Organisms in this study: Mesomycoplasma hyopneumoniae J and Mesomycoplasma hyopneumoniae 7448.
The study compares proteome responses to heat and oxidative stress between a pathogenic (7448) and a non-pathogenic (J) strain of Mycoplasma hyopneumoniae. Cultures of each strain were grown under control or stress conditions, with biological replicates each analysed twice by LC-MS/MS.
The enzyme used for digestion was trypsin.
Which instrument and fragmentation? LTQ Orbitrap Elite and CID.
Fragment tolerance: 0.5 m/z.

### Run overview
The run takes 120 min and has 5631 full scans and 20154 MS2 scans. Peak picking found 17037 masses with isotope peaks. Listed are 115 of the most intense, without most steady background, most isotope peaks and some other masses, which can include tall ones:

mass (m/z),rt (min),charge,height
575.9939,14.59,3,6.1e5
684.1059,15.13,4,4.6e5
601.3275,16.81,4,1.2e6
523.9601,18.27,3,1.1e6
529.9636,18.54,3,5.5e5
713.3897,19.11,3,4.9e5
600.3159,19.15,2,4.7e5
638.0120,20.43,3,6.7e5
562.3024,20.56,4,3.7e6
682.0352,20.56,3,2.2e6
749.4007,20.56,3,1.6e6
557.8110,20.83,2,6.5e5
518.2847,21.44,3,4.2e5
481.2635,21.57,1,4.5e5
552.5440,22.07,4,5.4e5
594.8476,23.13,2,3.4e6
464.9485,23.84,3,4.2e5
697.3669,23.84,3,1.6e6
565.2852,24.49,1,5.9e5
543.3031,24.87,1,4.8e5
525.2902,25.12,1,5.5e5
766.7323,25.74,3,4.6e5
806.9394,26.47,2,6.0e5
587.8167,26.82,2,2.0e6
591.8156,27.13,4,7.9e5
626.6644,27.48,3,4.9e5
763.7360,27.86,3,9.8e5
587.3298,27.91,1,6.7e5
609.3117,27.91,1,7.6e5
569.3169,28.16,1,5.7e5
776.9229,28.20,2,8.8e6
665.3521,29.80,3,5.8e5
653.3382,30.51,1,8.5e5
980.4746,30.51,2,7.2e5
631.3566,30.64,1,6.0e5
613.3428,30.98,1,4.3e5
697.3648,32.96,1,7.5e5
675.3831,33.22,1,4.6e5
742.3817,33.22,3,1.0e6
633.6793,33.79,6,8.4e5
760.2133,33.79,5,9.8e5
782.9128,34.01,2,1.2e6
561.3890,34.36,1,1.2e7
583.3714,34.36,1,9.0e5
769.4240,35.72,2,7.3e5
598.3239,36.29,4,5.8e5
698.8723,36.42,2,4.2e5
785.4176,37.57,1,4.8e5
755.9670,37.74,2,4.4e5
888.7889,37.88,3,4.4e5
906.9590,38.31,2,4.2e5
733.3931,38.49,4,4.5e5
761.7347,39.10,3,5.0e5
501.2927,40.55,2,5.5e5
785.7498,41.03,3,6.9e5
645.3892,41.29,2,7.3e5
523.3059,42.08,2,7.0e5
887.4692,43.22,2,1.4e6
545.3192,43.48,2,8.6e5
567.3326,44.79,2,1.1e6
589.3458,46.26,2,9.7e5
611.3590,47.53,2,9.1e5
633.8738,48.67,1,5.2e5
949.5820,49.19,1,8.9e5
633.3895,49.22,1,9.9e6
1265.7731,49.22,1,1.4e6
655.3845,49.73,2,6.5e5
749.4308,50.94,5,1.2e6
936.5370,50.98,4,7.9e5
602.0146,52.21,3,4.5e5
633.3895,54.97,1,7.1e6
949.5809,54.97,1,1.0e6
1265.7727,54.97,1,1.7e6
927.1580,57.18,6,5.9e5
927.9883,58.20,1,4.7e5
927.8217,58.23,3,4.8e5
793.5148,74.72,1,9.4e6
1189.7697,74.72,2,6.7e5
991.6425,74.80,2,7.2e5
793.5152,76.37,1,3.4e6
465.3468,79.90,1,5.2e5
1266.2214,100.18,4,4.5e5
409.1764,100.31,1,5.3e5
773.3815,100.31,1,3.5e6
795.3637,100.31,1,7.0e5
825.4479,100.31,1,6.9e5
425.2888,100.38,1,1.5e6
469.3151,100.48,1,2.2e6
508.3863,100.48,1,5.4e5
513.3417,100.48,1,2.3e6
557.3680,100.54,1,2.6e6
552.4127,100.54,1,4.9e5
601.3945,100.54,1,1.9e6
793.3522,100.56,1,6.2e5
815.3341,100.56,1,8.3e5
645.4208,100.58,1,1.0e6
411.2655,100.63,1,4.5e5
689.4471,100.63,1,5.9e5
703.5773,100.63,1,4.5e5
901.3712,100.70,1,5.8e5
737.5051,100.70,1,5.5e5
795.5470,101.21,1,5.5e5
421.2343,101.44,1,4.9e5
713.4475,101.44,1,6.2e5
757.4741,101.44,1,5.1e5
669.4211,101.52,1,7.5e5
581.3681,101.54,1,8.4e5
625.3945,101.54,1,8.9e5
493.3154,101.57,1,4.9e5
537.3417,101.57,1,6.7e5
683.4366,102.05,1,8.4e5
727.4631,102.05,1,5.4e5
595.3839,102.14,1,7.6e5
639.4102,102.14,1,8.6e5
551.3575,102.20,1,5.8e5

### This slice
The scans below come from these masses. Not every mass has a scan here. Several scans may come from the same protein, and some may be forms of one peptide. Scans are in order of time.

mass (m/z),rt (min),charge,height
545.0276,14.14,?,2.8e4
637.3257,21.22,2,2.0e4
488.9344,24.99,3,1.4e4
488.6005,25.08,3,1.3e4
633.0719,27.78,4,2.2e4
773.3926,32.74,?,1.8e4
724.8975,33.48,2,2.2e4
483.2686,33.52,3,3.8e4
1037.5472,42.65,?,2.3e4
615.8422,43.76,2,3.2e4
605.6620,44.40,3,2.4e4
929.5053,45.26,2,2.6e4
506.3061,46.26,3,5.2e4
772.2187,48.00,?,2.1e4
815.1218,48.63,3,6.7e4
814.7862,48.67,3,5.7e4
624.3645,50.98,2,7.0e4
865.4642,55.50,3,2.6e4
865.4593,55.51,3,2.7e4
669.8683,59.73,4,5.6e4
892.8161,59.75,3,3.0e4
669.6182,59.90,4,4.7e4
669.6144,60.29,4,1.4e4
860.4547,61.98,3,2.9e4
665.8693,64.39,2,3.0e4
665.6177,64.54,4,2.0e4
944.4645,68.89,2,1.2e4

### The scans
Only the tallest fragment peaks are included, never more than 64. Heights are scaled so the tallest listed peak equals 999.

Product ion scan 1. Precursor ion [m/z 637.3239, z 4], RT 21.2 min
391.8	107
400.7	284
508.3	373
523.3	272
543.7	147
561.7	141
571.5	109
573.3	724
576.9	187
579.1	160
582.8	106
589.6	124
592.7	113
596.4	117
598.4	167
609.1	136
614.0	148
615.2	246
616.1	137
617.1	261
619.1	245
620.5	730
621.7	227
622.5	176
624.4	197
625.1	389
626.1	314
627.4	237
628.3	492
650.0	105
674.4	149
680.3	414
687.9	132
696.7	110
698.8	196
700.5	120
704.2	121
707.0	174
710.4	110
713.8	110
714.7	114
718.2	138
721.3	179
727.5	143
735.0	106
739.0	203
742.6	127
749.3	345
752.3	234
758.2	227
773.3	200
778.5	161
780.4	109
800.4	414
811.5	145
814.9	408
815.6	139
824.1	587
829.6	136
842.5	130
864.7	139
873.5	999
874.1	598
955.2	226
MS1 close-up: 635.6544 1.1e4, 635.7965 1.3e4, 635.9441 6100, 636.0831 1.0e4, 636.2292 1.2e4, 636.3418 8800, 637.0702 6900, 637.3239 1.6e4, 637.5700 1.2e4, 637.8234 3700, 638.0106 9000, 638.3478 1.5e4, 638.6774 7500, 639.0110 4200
Peak assignments:
mz,ion
508.3,y(4)
680.3,b(19)+++
780.4,b(15)++
800.4,y(6)
824.1,b(16)++
873.5,b(17)++
955.2,b(18)++
ID: IVGDVLGKYHPHGDASVYESM[+15.9949]VR selected as M+1, near certain

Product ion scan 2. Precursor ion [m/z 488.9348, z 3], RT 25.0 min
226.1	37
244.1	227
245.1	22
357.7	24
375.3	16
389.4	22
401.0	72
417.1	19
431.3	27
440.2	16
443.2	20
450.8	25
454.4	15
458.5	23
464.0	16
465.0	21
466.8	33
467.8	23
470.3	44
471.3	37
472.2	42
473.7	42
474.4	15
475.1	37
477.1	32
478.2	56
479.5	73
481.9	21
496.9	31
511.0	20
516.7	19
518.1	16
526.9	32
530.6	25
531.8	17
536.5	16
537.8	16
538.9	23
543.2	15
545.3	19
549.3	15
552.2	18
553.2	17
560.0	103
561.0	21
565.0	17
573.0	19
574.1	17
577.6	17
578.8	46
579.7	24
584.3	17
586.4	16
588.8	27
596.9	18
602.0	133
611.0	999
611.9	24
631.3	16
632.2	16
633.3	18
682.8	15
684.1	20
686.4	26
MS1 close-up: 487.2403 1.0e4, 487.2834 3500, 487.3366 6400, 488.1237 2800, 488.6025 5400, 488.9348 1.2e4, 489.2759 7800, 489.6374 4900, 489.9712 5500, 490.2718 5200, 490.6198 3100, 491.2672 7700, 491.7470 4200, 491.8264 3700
Peak assignments:
mz,ion
244.1,y(2)
472.2,y(4)
602.0,b(10)-H2O++
611.0,b(10)++
686.4,y(6)
ID: PKYEIM[+15.9949]TILDPK selected as M+1, near certain

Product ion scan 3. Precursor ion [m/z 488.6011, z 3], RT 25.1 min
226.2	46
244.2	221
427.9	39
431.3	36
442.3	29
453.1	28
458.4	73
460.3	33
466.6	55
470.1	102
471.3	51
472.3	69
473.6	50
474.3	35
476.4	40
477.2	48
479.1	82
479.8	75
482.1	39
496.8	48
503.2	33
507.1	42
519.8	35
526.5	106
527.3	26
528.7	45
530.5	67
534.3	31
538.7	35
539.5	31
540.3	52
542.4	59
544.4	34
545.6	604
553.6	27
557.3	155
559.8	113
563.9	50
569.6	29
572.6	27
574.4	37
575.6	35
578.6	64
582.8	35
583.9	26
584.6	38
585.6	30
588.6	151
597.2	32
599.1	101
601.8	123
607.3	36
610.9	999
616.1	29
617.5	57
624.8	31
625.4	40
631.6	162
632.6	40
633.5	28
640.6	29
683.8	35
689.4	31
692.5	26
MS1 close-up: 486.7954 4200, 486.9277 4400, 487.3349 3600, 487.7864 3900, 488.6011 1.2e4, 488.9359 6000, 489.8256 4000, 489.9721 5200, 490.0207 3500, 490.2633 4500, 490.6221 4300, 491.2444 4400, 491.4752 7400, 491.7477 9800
Peak assignments:
mz,ion
244.2,y(2)
472.3,y(4)
601.8,b(10)-H2O++
610.9,b(10)++
ID: PKYEIM[+15.9949]TILDPK, near certain

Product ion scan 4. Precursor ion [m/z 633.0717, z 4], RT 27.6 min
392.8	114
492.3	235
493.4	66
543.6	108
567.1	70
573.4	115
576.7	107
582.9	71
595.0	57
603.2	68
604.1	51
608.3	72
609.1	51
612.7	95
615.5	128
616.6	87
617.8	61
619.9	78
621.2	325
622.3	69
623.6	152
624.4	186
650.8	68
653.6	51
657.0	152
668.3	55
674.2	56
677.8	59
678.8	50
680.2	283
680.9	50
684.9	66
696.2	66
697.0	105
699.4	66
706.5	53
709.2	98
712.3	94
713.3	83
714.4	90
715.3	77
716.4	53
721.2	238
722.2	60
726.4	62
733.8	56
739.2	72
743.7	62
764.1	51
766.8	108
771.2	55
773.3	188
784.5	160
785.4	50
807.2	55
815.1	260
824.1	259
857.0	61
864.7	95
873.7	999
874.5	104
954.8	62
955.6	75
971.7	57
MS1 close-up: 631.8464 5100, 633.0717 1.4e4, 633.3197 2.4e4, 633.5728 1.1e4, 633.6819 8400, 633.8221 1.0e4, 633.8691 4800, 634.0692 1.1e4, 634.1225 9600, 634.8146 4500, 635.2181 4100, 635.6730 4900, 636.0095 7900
Peak assignments:
mz,ion
392.8,y(6)++
492.3,y(4)
493.4,y(4) 13C
621.2,y(5)
622.3,y(5) 13C
680.2,b(19)+++
709.2,b(20)+++
773.3,y(21)+++
784.5,y(6)
785.4,y(6) 13C
815.1,b(16)-H2O++
824.1,b(16)++
864.7,b(17)-H2O++
873.7,b(17)++
ID: IVGDVLGKYHPHGDASVYESMVR, very likely

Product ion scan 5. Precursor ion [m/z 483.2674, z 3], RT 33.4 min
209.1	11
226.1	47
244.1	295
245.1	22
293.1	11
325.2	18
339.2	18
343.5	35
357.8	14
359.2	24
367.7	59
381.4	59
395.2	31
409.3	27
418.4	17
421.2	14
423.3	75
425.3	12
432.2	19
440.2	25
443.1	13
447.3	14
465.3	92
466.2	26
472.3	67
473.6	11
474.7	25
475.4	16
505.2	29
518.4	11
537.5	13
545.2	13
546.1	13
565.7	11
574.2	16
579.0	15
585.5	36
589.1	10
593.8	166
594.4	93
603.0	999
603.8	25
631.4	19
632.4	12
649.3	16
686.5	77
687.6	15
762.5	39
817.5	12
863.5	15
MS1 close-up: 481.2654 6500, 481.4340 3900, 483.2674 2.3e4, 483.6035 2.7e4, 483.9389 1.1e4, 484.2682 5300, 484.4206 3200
Against scan 3, the neutral mass is about 16.00 Da lighter. Recurring here: scan 3's y(2) and y(4). Shifted by that mass, divided by the ion's charge: that scan's b(10)++ to 603.0.
Peak assignments:
mz,ion
244.1,y(2)
359.2,y(3)
409.3,y(7)++
423.3,b(7)-H2O++
472.3,y(4)
585.5,y(5)
593.8,b(10)-H2O++
603.0,b(10)++
686.5,y(6)
687.6,y(6) 13C
762.5,b(6)
ID: PKYEIMTILDPK, near certain

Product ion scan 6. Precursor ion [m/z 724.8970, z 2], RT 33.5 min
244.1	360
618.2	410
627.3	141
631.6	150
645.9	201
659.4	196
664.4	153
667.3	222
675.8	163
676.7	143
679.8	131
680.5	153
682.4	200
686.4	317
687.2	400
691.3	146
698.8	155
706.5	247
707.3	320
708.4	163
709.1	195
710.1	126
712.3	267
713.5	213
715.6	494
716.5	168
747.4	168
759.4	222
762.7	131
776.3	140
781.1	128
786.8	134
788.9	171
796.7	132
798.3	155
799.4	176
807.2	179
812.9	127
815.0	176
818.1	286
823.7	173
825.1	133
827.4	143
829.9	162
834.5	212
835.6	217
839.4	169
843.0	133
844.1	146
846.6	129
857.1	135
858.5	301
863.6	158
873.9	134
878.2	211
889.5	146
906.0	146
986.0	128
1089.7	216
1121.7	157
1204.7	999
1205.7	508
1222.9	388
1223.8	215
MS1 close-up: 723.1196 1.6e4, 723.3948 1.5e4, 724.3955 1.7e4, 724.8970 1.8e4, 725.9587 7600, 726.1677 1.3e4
Peak assignments:
mz,ion
244.1,y(2)
631.6,b(5)
686.4,y(6)
715.6,parent-H2O++
863.6,b(7)
1089.7,b(9)
1204.7,b(10)
1205.7,b(10) 13C
1222.9,y(10)
1223.8,y(10) 13C
ID: PKYEIMTILDPK selected as M+1, near certain

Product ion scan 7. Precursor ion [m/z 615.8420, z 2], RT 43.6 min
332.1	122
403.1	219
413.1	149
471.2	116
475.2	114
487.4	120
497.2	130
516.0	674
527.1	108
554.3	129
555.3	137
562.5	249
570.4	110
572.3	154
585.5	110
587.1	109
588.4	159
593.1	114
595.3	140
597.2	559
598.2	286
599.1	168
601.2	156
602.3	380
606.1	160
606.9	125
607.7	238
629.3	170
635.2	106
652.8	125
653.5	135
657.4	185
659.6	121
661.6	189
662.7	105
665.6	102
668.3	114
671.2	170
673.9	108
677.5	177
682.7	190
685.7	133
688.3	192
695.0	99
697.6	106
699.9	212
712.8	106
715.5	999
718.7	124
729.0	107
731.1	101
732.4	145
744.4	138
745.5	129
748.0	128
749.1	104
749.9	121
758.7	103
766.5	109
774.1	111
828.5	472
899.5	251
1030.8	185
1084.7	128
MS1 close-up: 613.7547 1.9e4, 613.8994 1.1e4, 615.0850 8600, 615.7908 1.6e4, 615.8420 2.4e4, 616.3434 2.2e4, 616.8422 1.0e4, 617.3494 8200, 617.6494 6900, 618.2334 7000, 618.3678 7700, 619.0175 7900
Peak assignments:
mz,ion
332.1,b(3)
403.1,b(4)
487.4,y(4)
516.0,y(9)++
602.3,y(5)
629.3,b(6)
715.5,y(6)
744.4,b(7)
828.5,y(7)
899.5,y(8)
ID: AEMAIIDNLLK, near certain

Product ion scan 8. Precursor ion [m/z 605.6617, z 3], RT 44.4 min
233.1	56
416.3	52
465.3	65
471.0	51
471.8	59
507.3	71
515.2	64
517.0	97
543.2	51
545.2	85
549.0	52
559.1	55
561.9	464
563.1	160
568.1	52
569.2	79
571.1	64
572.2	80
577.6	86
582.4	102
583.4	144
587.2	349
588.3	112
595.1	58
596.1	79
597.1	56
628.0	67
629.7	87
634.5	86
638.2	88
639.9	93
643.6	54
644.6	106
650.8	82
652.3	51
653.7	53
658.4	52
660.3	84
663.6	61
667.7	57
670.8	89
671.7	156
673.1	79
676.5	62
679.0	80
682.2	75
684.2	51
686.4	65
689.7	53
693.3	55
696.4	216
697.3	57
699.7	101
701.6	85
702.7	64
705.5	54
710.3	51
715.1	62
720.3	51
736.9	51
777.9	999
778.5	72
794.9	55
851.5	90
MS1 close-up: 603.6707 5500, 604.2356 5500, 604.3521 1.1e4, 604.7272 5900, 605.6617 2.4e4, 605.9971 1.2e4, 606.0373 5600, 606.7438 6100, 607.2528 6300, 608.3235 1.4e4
Peak assignments:
mz,ion
233.1,a(2)
416.3,y(3)
515.2,y(4)
582.4,y(9)++
639.9,y(10)++
644.6,y(5)
650.8,b(10)++
652.3,b(5)
696.4,y(11)++
777.9,y(12)++
851.5,y(13)++
ID: LFYIDYKDIEVLQR, near certain

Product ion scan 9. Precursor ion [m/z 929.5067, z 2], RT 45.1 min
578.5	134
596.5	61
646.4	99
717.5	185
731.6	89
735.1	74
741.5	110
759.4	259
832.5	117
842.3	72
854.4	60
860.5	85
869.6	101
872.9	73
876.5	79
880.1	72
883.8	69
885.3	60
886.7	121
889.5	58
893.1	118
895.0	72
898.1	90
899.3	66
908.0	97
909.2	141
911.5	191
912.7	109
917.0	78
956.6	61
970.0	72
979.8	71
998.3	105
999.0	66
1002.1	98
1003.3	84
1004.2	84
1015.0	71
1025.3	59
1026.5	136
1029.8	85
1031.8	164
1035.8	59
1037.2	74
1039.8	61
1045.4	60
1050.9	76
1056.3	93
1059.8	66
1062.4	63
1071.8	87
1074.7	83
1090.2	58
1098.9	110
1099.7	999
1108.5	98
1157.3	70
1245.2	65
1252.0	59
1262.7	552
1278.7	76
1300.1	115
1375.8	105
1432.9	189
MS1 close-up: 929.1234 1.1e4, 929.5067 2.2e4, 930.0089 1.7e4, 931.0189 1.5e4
Peak assignments:
mz,ion
578.5,b(7)-H2O
596.5,b(7)
717.5,y(7)
731.6,a(8)
741.5,b(8)-H2O
759.4,b(8)
832.5,y(8)
1099.7,y(11)
1262.7,y(12)
1375.8,y(13)
1432.9,y(14)
ID: GIAALGIYPAVDPLASSSR, very likely

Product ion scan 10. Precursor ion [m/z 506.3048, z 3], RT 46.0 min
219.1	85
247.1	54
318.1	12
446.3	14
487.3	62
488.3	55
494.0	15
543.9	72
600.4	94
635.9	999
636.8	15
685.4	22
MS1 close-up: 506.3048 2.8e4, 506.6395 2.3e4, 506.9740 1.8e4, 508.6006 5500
Peak assignments:
mz,ion
219.1,a(2)
247.1,b(2)
318.1,b(3)
487.3,y(8)++
543.9,y(9)++
600.4,y(10)++
635.9,y(11)++
685.4,y(12)++
ID: FVALLPFIGDRIR, very likely

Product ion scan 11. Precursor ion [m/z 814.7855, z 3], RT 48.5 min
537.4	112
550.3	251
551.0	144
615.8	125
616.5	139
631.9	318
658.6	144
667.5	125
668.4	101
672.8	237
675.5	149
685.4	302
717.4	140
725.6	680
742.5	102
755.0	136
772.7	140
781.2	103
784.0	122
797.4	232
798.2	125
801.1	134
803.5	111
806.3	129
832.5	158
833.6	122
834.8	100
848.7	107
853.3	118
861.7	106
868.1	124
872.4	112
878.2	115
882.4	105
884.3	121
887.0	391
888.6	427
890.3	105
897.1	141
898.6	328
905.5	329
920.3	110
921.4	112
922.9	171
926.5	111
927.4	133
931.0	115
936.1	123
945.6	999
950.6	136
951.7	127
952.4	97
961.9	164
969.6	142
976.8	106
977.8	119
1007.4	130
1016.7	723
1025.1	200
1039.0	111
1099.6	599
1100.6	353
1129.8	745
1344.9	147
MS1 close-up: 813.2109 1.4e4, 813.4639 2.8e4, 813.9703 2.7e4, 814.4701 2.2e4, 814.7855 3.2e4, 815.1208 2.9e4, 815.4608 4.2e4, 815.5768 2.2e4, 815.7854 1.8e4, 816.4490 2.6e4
Against scan 9, the neutral mass is about 584.34 Da heavier. Recurring here: scan 9's y(7), y(8) and y(11).
Peak assignments:
mz,ion
631.9,y(12)++
717.4,y(7)
806.3,b(16)++
832.5,y(8)
1099.6,y(11)
1100.6,y(11) 13C
ID: TVLDRGIAALGIYPAVDPLASSSR, very likely

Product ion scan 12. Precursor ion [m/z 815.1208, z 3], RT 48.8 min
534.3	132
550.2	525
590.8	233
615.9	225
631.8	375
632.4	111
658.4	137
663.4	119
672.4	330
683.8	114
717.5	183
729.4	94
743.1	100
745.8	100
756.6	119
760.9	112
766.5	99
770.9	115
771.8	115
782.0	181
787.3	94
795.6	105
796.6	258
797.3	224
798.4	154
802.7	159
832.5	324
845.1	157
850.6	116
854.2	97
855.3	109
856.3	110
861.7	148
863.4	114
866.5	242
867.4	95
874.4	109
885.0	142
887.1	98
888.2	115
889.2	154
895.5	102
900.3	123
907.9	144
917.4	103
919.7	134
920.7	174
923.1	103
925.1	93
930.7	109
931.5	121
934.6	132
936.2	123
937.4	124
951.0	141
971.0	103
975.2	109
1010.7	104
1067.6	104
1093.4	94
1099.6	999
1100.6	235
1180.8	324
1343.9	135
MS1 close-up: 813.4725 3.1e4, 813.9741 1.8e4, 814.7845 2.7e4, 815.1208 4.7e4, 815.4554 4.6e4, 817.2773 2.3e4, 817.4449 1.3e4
Peak assignments:
mz,ion
534.3,b(11)++
550.2,y(11)++
631.8,y(12)++
672.4,b(13)++ or y(20)+++
717.5,y(7)
756.6,b(15)++
832.5,y(8)
931.5,y(9)
1010.7,b(10)
1067.6,b(11)
1099.6,y(11)
1100.6,y(11) 13C
1180.8,b(12)
1343.9,b(13)
ID: TVLDRGIAALGIYPAVDPLASSSR selected as M+1, very likely

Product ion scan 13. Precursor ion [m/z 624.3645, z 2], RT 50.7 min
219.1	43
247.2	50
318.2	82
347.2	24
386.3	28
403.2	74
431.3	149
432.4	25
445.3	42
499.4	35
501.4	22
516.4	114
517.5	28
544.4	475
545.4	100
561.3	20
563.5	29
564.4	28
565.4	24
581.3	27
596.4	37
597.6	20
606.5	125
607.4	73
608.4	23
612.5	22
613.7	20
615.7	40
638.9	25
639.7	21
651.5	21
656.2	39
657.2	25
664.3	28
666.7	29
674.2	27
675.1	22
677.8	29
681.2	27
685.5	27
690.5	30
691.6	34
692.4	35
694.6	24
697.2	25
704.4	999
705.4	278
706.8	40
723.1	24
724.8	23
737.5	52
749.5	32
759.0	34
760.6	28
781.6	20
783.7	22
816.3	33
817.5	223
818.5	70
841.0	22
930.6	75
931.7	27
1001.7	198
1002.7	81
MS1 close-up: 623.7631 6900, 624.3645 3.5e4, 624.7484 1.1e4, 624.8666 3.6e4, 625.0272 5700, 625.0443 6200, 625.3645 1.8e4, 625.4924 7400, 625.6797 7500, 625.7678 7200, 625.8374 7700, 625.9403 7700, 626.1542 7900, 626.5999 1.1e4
Peak assignments:
mz,ion
219.1,a(2)
247.2,b(2)
318.2,b(3)
347.2,y(3)
403.2,a(4)
431.3,b(4)
432.4,b(4) 13C
516.4,a(5)
544.4,b(5)
545.4,b(5) 13C
704.4,y(6)
705.4,y(6) 13C
760.6,a(7)
817.5,y(7)
818.5,y(7) 13C
1001.7,y(9)
1002.7,y(9) 13C
ID: FVALLPFIGDR, near certain

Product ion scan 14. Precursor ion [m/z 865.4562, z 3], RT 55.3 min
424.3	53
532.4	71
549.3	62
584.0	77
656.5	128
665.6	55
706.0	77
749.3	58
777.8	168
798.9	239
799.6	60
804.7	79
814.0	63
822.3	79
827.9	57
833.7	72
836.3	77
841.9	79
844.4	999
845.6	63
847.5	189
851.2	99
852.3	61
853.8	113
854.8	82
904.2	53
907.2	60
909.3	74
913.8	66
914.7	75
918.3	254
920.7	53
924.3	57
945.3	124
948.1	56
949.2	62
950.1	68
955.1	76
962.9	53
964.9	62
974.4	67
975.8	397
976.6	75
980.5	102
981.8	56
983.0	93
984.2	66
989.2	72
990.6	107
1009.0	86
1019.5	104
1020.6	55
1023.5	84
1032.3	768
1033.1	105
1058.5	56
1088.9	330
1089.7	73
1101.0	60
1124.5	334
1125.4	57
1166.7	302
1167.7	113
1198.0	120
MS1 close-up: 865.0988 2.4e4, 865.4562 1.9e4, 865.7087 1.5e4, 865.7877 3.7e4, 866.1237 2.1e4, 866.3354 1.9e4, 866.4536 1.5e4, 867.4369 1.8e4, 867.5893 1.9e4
Peak assignments:
mz,ion
532.4,b(5)
656.5,b(12)-H2O++
665.6,b(12)++
798.9,y(21)+++
847.5,y(7)
918.3,y(16)++
975.8,y(17)++
1019.5,y(9)
1020.6,y(9) 13C
1023.5,y(18)-NH3++ or y(18)-H2O++
1032.3,y(18)++
1088.9,y(19)++
1124.5,y(20)++
1166.7,y(10)
1167.7,y(10) 13C
1198.0,y(21)++
ID: AEM[+15.9949]AIIDNLLKTVFGDNSTEKLR, near certain

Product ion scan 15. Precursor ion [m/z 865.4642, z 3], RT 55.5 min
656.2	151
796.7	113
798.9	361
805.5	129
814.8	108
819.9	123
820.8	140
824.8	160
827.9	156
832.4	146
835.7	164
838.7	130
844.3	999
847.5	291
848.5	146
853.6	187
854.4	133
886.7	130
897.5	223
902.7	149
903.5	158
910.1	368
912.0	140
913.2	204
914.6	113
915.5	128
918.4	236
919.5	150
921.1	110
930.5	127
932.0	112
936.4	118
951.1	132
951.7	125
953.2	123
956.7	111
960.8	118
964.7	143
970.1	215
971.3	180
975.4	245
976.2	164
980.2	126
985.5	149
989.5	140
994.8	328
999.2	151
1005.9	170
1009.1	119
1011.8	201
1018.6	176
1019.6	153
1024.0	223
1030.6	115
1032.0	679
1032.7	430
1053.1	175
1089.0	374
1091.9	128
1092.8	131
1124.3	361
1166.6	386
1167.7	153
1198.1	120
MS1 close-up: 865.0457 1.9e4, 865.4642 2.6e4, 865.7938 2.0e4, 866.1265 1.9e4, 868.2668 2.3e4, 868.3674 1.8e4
Same precursor as scan 14 and at about the same time. The peaks in common include that scan's y(7), y(10), y(18)++, y(19)++, y(20)++ and y(21)+++.
Peak assignments:
mz,ion
798.9,y(21)+++
847.5,y(7)
848.5,y(7) 13C
1032.0,y(18)++
1089.0,y(19)++
1124.3,y(20)++
1166.6,y(10)
1167.7,y(10) 13C
ID: AEM[+15.9949]AIIDNLLKTVFGDNSTEKLR, very likely

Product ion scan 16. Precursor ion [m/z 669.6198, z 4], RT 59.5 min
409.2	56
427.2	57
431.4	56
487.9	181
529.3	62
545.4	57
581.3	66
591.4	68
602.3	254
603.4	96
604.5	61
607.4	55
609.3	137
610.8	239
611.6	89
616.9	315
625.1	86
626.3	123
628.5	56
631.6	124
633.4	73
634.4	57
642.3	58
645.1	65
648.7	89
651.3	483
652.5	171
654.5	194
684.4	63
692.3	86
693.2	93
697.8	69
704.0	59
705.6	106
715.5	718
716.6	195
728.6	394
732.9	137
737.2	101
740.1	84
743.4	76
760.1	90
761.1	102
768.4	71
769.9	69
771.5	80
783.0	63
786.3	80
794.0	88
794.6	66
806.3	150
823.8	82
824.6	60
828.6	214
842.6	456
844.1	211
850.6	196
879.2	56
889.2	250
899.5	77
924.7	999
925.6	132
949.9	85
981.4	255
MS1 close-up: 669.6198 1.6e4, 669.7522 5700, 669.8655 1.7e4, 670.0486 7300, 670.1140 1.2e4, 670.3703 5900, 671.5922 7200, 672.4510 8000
Compared with scan 7, this peptide measures about 1444.78 Da heavier. Shared peaks include scan 7's y(5), y(6) and y(7).
Peak assignments:
mz,ion
602.3,y(5)
603.4,y(5) 13C
616.9,b(16)+++
631.6,b(5)
715.5,y(6)
716.6,y(6) 13C
728.6,y(13)++
786.3,y(14)++
823.8,b(14)++
828.6,y(7)
842.6,y(15)++
889.2,b(15)++
924.7,b(16)++
949.9,y(17)++
981.4,b(17)++
ID: PKYEIM[+15.9949]TILDPKAEMAIIDNLLK, very likely

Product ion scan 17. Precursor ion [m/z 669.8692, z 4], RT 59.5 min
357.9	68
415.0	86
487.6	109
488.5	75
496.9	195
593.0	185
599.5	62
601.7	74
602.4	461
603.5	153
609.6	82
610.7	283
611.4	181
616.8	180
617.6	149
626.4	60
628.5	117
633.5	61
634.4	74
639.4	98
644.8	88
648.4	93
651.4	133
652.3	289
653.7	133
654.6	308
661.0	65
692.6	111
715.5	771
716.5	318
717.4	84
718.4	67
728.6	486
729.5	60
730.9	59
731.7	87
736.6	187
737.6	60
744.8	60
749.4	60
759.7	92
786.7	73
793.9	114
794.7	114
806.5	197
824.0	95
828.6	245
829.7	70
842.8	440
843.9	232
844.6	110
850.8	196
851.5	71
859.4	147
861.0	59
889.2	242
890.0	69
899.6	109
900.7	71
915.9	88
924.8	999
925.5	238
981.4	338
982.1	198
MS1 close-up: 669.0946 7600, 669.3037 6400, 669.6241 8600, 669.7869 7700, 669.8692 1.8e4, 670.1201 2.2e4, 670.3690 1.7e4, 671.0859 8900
Peak assignments:
mz,ion
415.0,y(7)++
487.6,y(4)
496.9,b(8)++
602.4,y(5)
603.5,y(5) 13C
654.6,b(17)+++
715.5,y(6)
716.5,y(6) 13C
728.6,y(13)++
828.6,y(7)
829.7,y(7) 13C
842.8,y(15)++
889.2,b(15)++
899.6,y(8)
900.7,y(8) 13C
924.8,b(16)++
981.4,b(17)++
ID: PKYEIM[+15.9949]TILDPKAEMAIIDNLLK selected as M+1, very likely or PKYEIMTILDPKAEM[+15.9949]AIIDNLLK selected as M+1, long shot
These differ only in where the modification sits.

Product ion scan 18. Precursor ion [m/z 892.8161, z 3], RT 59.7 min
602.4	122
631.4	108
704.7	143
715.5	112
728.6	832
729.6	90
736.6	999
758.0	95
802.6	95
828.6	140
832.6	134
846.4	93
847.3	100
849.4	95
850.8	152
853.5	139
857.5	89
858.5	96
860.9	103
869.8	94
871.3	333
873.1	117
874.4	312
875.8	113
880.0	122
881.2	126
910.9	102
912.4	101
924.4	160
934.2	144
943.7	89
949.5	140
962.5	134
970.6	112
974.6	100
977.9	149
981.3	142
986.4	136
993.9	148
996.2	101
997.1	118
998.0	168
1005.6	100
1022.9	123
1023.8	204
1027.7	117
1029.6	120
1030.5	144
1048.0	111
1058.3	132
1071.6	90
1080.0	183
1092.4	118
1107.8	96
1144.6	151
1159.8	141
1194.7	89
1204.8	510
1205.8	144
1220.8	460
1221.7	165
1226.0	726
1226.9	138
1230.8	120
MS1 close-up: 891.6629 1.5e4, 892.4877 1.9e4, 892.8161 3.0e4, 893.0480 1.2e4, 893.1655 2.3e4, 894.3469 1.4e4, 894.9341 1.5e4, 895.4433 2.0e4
Peak assignments:
mz,ion
602.4,y(5)
631.4,b(5)
715.5,y(6)
728.6,y(13)++
828.6,y(7)
974.6,b(8)-H2O
981.3,b(17)++
1030.5,y(9)
1080.0,y(19)++
1159.8,y(10)
1220.8,b(10)
1221.7,b(10) 13C
1226.0,y(21)++
1230.8,y(11)
ID: PKYEIM[+15.9949]TILDPKAEMAIIDNLLK selected as M+1, near certain

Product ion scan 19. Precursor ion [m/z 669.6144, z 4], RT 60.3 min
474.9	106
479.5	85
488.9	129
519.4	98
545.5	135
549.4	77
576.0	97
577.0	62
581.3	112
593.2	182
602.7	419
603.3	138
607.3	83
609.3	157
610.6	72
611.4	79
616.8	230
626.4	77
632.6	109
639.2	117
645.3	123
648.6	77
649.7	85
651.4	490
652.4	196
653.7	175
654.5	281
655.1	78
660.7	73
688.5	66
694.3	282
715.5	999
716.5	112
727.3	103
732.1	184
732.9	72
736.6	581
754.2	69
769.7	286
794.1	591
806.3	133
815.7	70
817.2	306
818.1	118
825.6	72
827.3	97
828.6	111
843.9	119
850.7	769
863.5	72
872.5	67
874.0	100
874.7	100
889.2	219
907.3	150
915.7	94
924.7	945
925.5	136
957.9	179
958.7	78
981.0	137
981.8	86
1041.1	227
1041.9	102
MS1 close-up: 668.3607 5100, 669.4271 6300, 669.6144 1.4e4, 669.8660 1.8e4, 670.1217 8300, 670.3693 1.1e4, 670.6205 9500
Same precursor as scan 16. A modification may sit on another residue here, which would move the fragments between the two sites. Shared peaks include scan 16's b(15)++, b(16)++, b(17)++ and y(7).
Peak assignments:
mz,ion
488.9,b(8)++
545.5,b(9)++
602.7,b(10)++ or y(5)
651.4,b(11)++
715.5,y(6) or b(12)++
736.6,y(13)++
794.1,y(14)++
815.7,b(14)++
828.6,y(7)
850.7,y(15)++
863.5,b(7)
889.2,b(15)++
907.3,y(16)++
924.7,b(16)++
957.9,y(17)++
981.0,b(17)++
ID: PKYEIMTILDPKAEM[+15.9949]AIIDNLLK, near certain

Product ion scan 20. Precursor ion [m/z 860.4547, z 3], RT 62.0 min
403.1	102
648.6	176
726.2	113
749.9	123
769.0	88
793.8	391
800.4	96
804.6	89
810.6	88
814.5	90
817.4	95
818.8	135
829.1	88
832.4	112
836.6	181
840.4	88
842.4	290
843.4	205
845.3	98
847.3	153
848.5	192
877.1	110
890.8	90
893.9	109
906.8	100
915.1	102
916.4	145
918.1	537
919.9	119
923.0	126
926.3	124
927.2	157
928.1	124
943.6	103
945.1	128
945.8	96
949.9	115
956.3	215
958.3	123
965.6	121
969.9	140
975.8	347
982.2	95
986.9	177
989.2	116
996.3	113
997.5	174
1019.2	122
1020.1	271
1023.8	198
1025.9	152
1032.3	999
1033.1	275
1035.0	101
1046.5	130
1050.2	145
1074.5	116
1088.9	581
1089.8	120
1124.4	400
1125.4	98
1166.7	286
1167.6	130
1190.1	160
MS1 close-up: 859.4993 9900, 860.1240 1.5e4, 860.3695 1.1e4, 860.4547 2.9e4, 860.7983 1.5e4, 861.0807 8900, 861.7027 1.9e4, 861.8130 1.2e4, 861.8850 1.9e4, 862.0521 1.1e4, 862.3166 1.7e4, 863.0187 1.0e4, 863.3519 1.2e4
Peak assignments:
mz,ion
403.1,b(4)
793.8,y(21)+++
840.4,b(8)-H2O
848.5,y(7)
918.1,y(16)++
975.8,y(17)++
1032.3,y(18)++
1088.9,y(19)++
1124.4,y(20)++
1190.1,y(21)++
ID: AEMAIIDNLLKTVFGDN[+0.9840]STEKLR, long shot or AEMAIIDN[+0.9840]LLKTVFGDNSTEKLR, long shot or AEMAIIDNLLKTVFGDNSTEKLR selected as M+1, long shot

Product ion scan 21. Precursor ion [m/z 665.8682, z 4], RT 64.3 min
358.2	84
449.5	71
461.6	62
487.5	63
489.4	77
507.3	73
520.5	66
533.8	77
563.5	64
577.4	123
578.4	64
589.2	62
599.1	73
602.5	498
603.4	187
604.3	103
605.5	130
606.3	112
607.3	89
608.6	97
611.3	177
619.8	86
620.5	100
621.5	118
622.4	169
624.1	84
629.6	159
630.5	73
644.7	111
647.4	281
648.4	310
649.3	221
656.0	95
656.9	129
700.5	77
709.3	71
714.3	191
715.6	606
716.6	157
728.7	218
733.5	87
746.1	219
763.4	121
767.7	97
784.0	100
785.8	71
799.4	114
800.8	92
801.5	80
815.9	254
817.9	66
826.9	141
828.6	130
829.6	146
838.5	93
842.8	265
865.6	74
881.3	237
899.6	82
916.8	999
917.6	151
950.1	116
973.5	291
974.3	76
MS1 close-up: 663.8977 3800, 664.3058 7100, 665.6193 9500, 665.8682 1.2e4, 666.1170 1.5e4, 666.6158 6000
Peak assignments:
mz,ion
487.5,y(4)
602.5,y(5)
603.4,y(5) 13C
715.6,y(6)
716.6,y(6) 13C
728.7,y(13)++
815.9,b(14)++
828.6,y(7)
842.8,y(15)++
881.3,b(15)++
899.6,y(8)
916.8,b(16)++
973.5,b(17)++
ID: PKYEIMTILDPKAEMAIIDNLLK selected as M+1, toss-up or PKYEIMTILDPKAEMAIIDN[+0.9840]LLK, toss-up
A deamidated peptide is hard to tell from a heavier isotope of the unmodified one.

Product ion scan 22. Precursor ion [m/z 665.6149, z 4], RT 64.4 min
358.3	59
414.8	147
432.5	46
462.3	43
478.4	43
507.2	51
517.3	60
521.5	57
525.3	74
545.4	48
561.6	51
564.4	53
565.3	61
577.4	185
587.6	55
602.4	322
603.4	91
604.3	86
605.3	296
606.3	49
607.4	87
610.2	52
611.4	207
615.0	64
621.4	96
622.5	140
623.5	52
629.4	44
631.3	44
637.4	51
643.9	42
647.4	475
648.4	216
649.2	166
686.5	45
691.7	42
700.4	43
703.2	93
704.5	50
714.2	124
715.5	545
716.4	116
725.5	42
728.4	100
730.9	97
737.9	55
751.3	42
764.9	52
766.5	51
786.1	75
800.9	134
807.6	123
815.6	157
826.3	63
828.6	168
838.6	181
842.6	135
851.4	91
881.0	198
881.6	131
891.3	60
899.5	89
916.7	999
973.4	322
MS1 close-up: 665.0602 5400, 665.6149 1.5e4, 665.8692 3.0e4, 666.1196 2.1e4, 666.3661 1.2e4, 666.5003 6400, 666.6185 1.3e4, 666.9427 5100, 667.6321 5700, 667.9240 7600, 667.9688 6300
Relative to scan 19, this peptide measures about 16.00 Da lighter. Recurring here: that scan's b(14)++ and y(7). Shifted by that mass, divided by the ion's charge: that scan's b(15)++ to 881.0, b(16)++ to 916.7, b(17)++ to 973.4, y(13)++ to 728.4, y(14)++ to 786.1.
Peak assignments:
mz,ion
414.8,y(7)++
602.4,y(5)
603.4,y(5) 13C
631.3,b(5)
715.5,y(6)
716.4,y(6) 13C
728.4,y(13)++
786.1,y(14)++
815.6,b(14)++
828.6,y(7)
838.6,b(22)+++
842.6,y(15)++
881.0,b(15)++
899.5,y(8) or y(16)++
916.7,b(16)++
973.4,b(17)++
ID: PKYEIMTILDPKAEMAIIDNLLK, near certain

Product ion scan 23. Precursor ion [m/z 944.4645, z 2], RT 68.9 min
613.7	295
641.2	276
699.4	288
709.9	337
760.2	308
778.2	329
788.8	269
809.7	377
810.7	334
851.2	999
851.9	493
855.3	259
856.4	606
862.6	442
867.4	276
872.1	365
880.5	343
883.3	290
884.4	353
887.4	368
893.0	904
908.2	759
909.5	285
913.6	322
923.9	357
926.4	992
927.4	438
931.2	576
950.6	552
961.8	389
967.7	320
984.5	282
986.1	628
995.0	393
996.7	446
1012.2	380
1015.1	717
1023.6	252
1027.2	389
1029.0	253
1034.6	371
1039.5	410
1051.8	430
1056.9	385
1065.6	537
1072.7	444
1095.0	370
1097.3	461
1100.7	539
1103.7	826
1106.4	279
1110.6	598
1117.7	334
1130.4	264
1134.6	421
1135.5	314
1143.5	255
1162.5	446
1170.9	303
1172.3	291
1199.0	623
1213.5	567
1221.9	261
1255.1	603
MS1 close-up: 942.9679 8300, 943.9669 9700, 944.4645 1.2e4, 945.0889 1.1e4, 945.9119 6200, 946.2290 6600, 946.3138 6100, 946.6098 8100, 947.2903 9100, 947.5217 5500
Peak assignments: none made
ID: unassigned

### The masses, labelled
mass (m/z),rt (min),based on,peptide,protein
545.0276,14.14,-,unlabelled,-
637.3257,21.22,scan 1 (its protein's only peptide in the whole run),IVGDVLGKYHPHGDASVYESM[+15.9949]VR selected as M+1,gyrA (rests on one peptide)
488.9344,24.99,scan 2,PKYEIM[+15.9949]TILDPK selected as M+1,rpsF
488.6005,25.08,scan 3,PKYEIM[+15.9949]TILDPK,rpsF
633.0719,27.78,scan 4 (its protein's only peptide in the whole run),IVGDVLGKYHPHGDASVYESMVR,gyrA (rests on one peptide)
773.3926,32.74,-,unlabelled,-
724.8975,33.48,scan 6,PKYEIMTILDPK selected as M+1,rpsF
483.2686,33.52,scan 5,PKYEIMTILDPK,rpsF
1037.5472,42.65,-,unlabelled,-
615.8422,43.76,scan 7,AEMAIIDNLLK,rpsF
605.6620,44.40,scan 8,LFYIDYKDIEVLQR,rpsR
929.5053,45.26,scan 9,GIAALGIYPAVDPLASSSR,atpD
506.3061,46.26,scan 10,FVALLPFIGDRIR,rpsR
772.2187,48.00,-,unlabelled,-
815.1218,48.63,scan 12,TVLDRGIAALGIYPAVDPLASSSR selected as M+1,atpD
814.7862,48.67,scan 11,TVLDRGIAALGIYPAVDPLASSSR,atpD
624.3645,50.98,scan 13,FVALLPFIGDR,rpsR
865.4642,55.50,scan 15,AEM[+15.9949]AIIDNLLKTVFGDNSTEKLR,rpsF
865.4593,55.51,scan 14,AEM[+15.9949]AIIDNLLKTVFGDNSTEKLR,rpsF
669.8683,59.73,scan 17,PKYEIM[+15.9949]TILDPKAEMAIIDNLLK selected as M+1 (site uncertain),rpsF
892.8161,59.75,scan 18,PKYEIM[+15.9949]TILDPKAEMAIIDNLLK selected as M+1,rpsF
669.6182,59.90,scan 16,PKYEIM[+15.9949]TILDPKAEMAIIDNLLK,rpsF
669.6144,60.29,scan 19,PKYEIMTILDPKAEM[+15.9949]AIIDNLLK,rpsF
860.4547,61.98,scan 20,AEMAIIDNLLKTVFGDN[+0.9840]STEKLR (only a guess),"rpsF, if the peptide is right"
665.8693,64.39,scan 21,PKYEIMTILDPKAEMAIIDNLLK selected as M+1 (uncertain),rpsF
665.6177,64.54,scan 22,PKYEIMTILDPKAEMAIIDNLLK,rpsF
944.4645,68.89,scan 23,unlabelled,-

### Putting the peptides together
- Scans 2, 3, 5, 6, 7, 14, 15, 16, 17, 18, 19, 21 and 22: 4 peptides of Small ribosomal subunit protein bS6 (rpsF, Q4A870). These scans cover residues 2-36 of its 241 residues. Scan 20 may belong here too.
- Scans 8, 10 and 13: 3 peptides of Small ribosomal subunit protein bS18 (rpsR, Q4A872). These scans cover residues 21-34 and 67-79 of its 87 residues.
- Scans 9, 11 and 12: 2 peptides of ATP synthase subunit beta (atpD, Q4A8V9). These scans cover residues 325-348 of its 471 residues.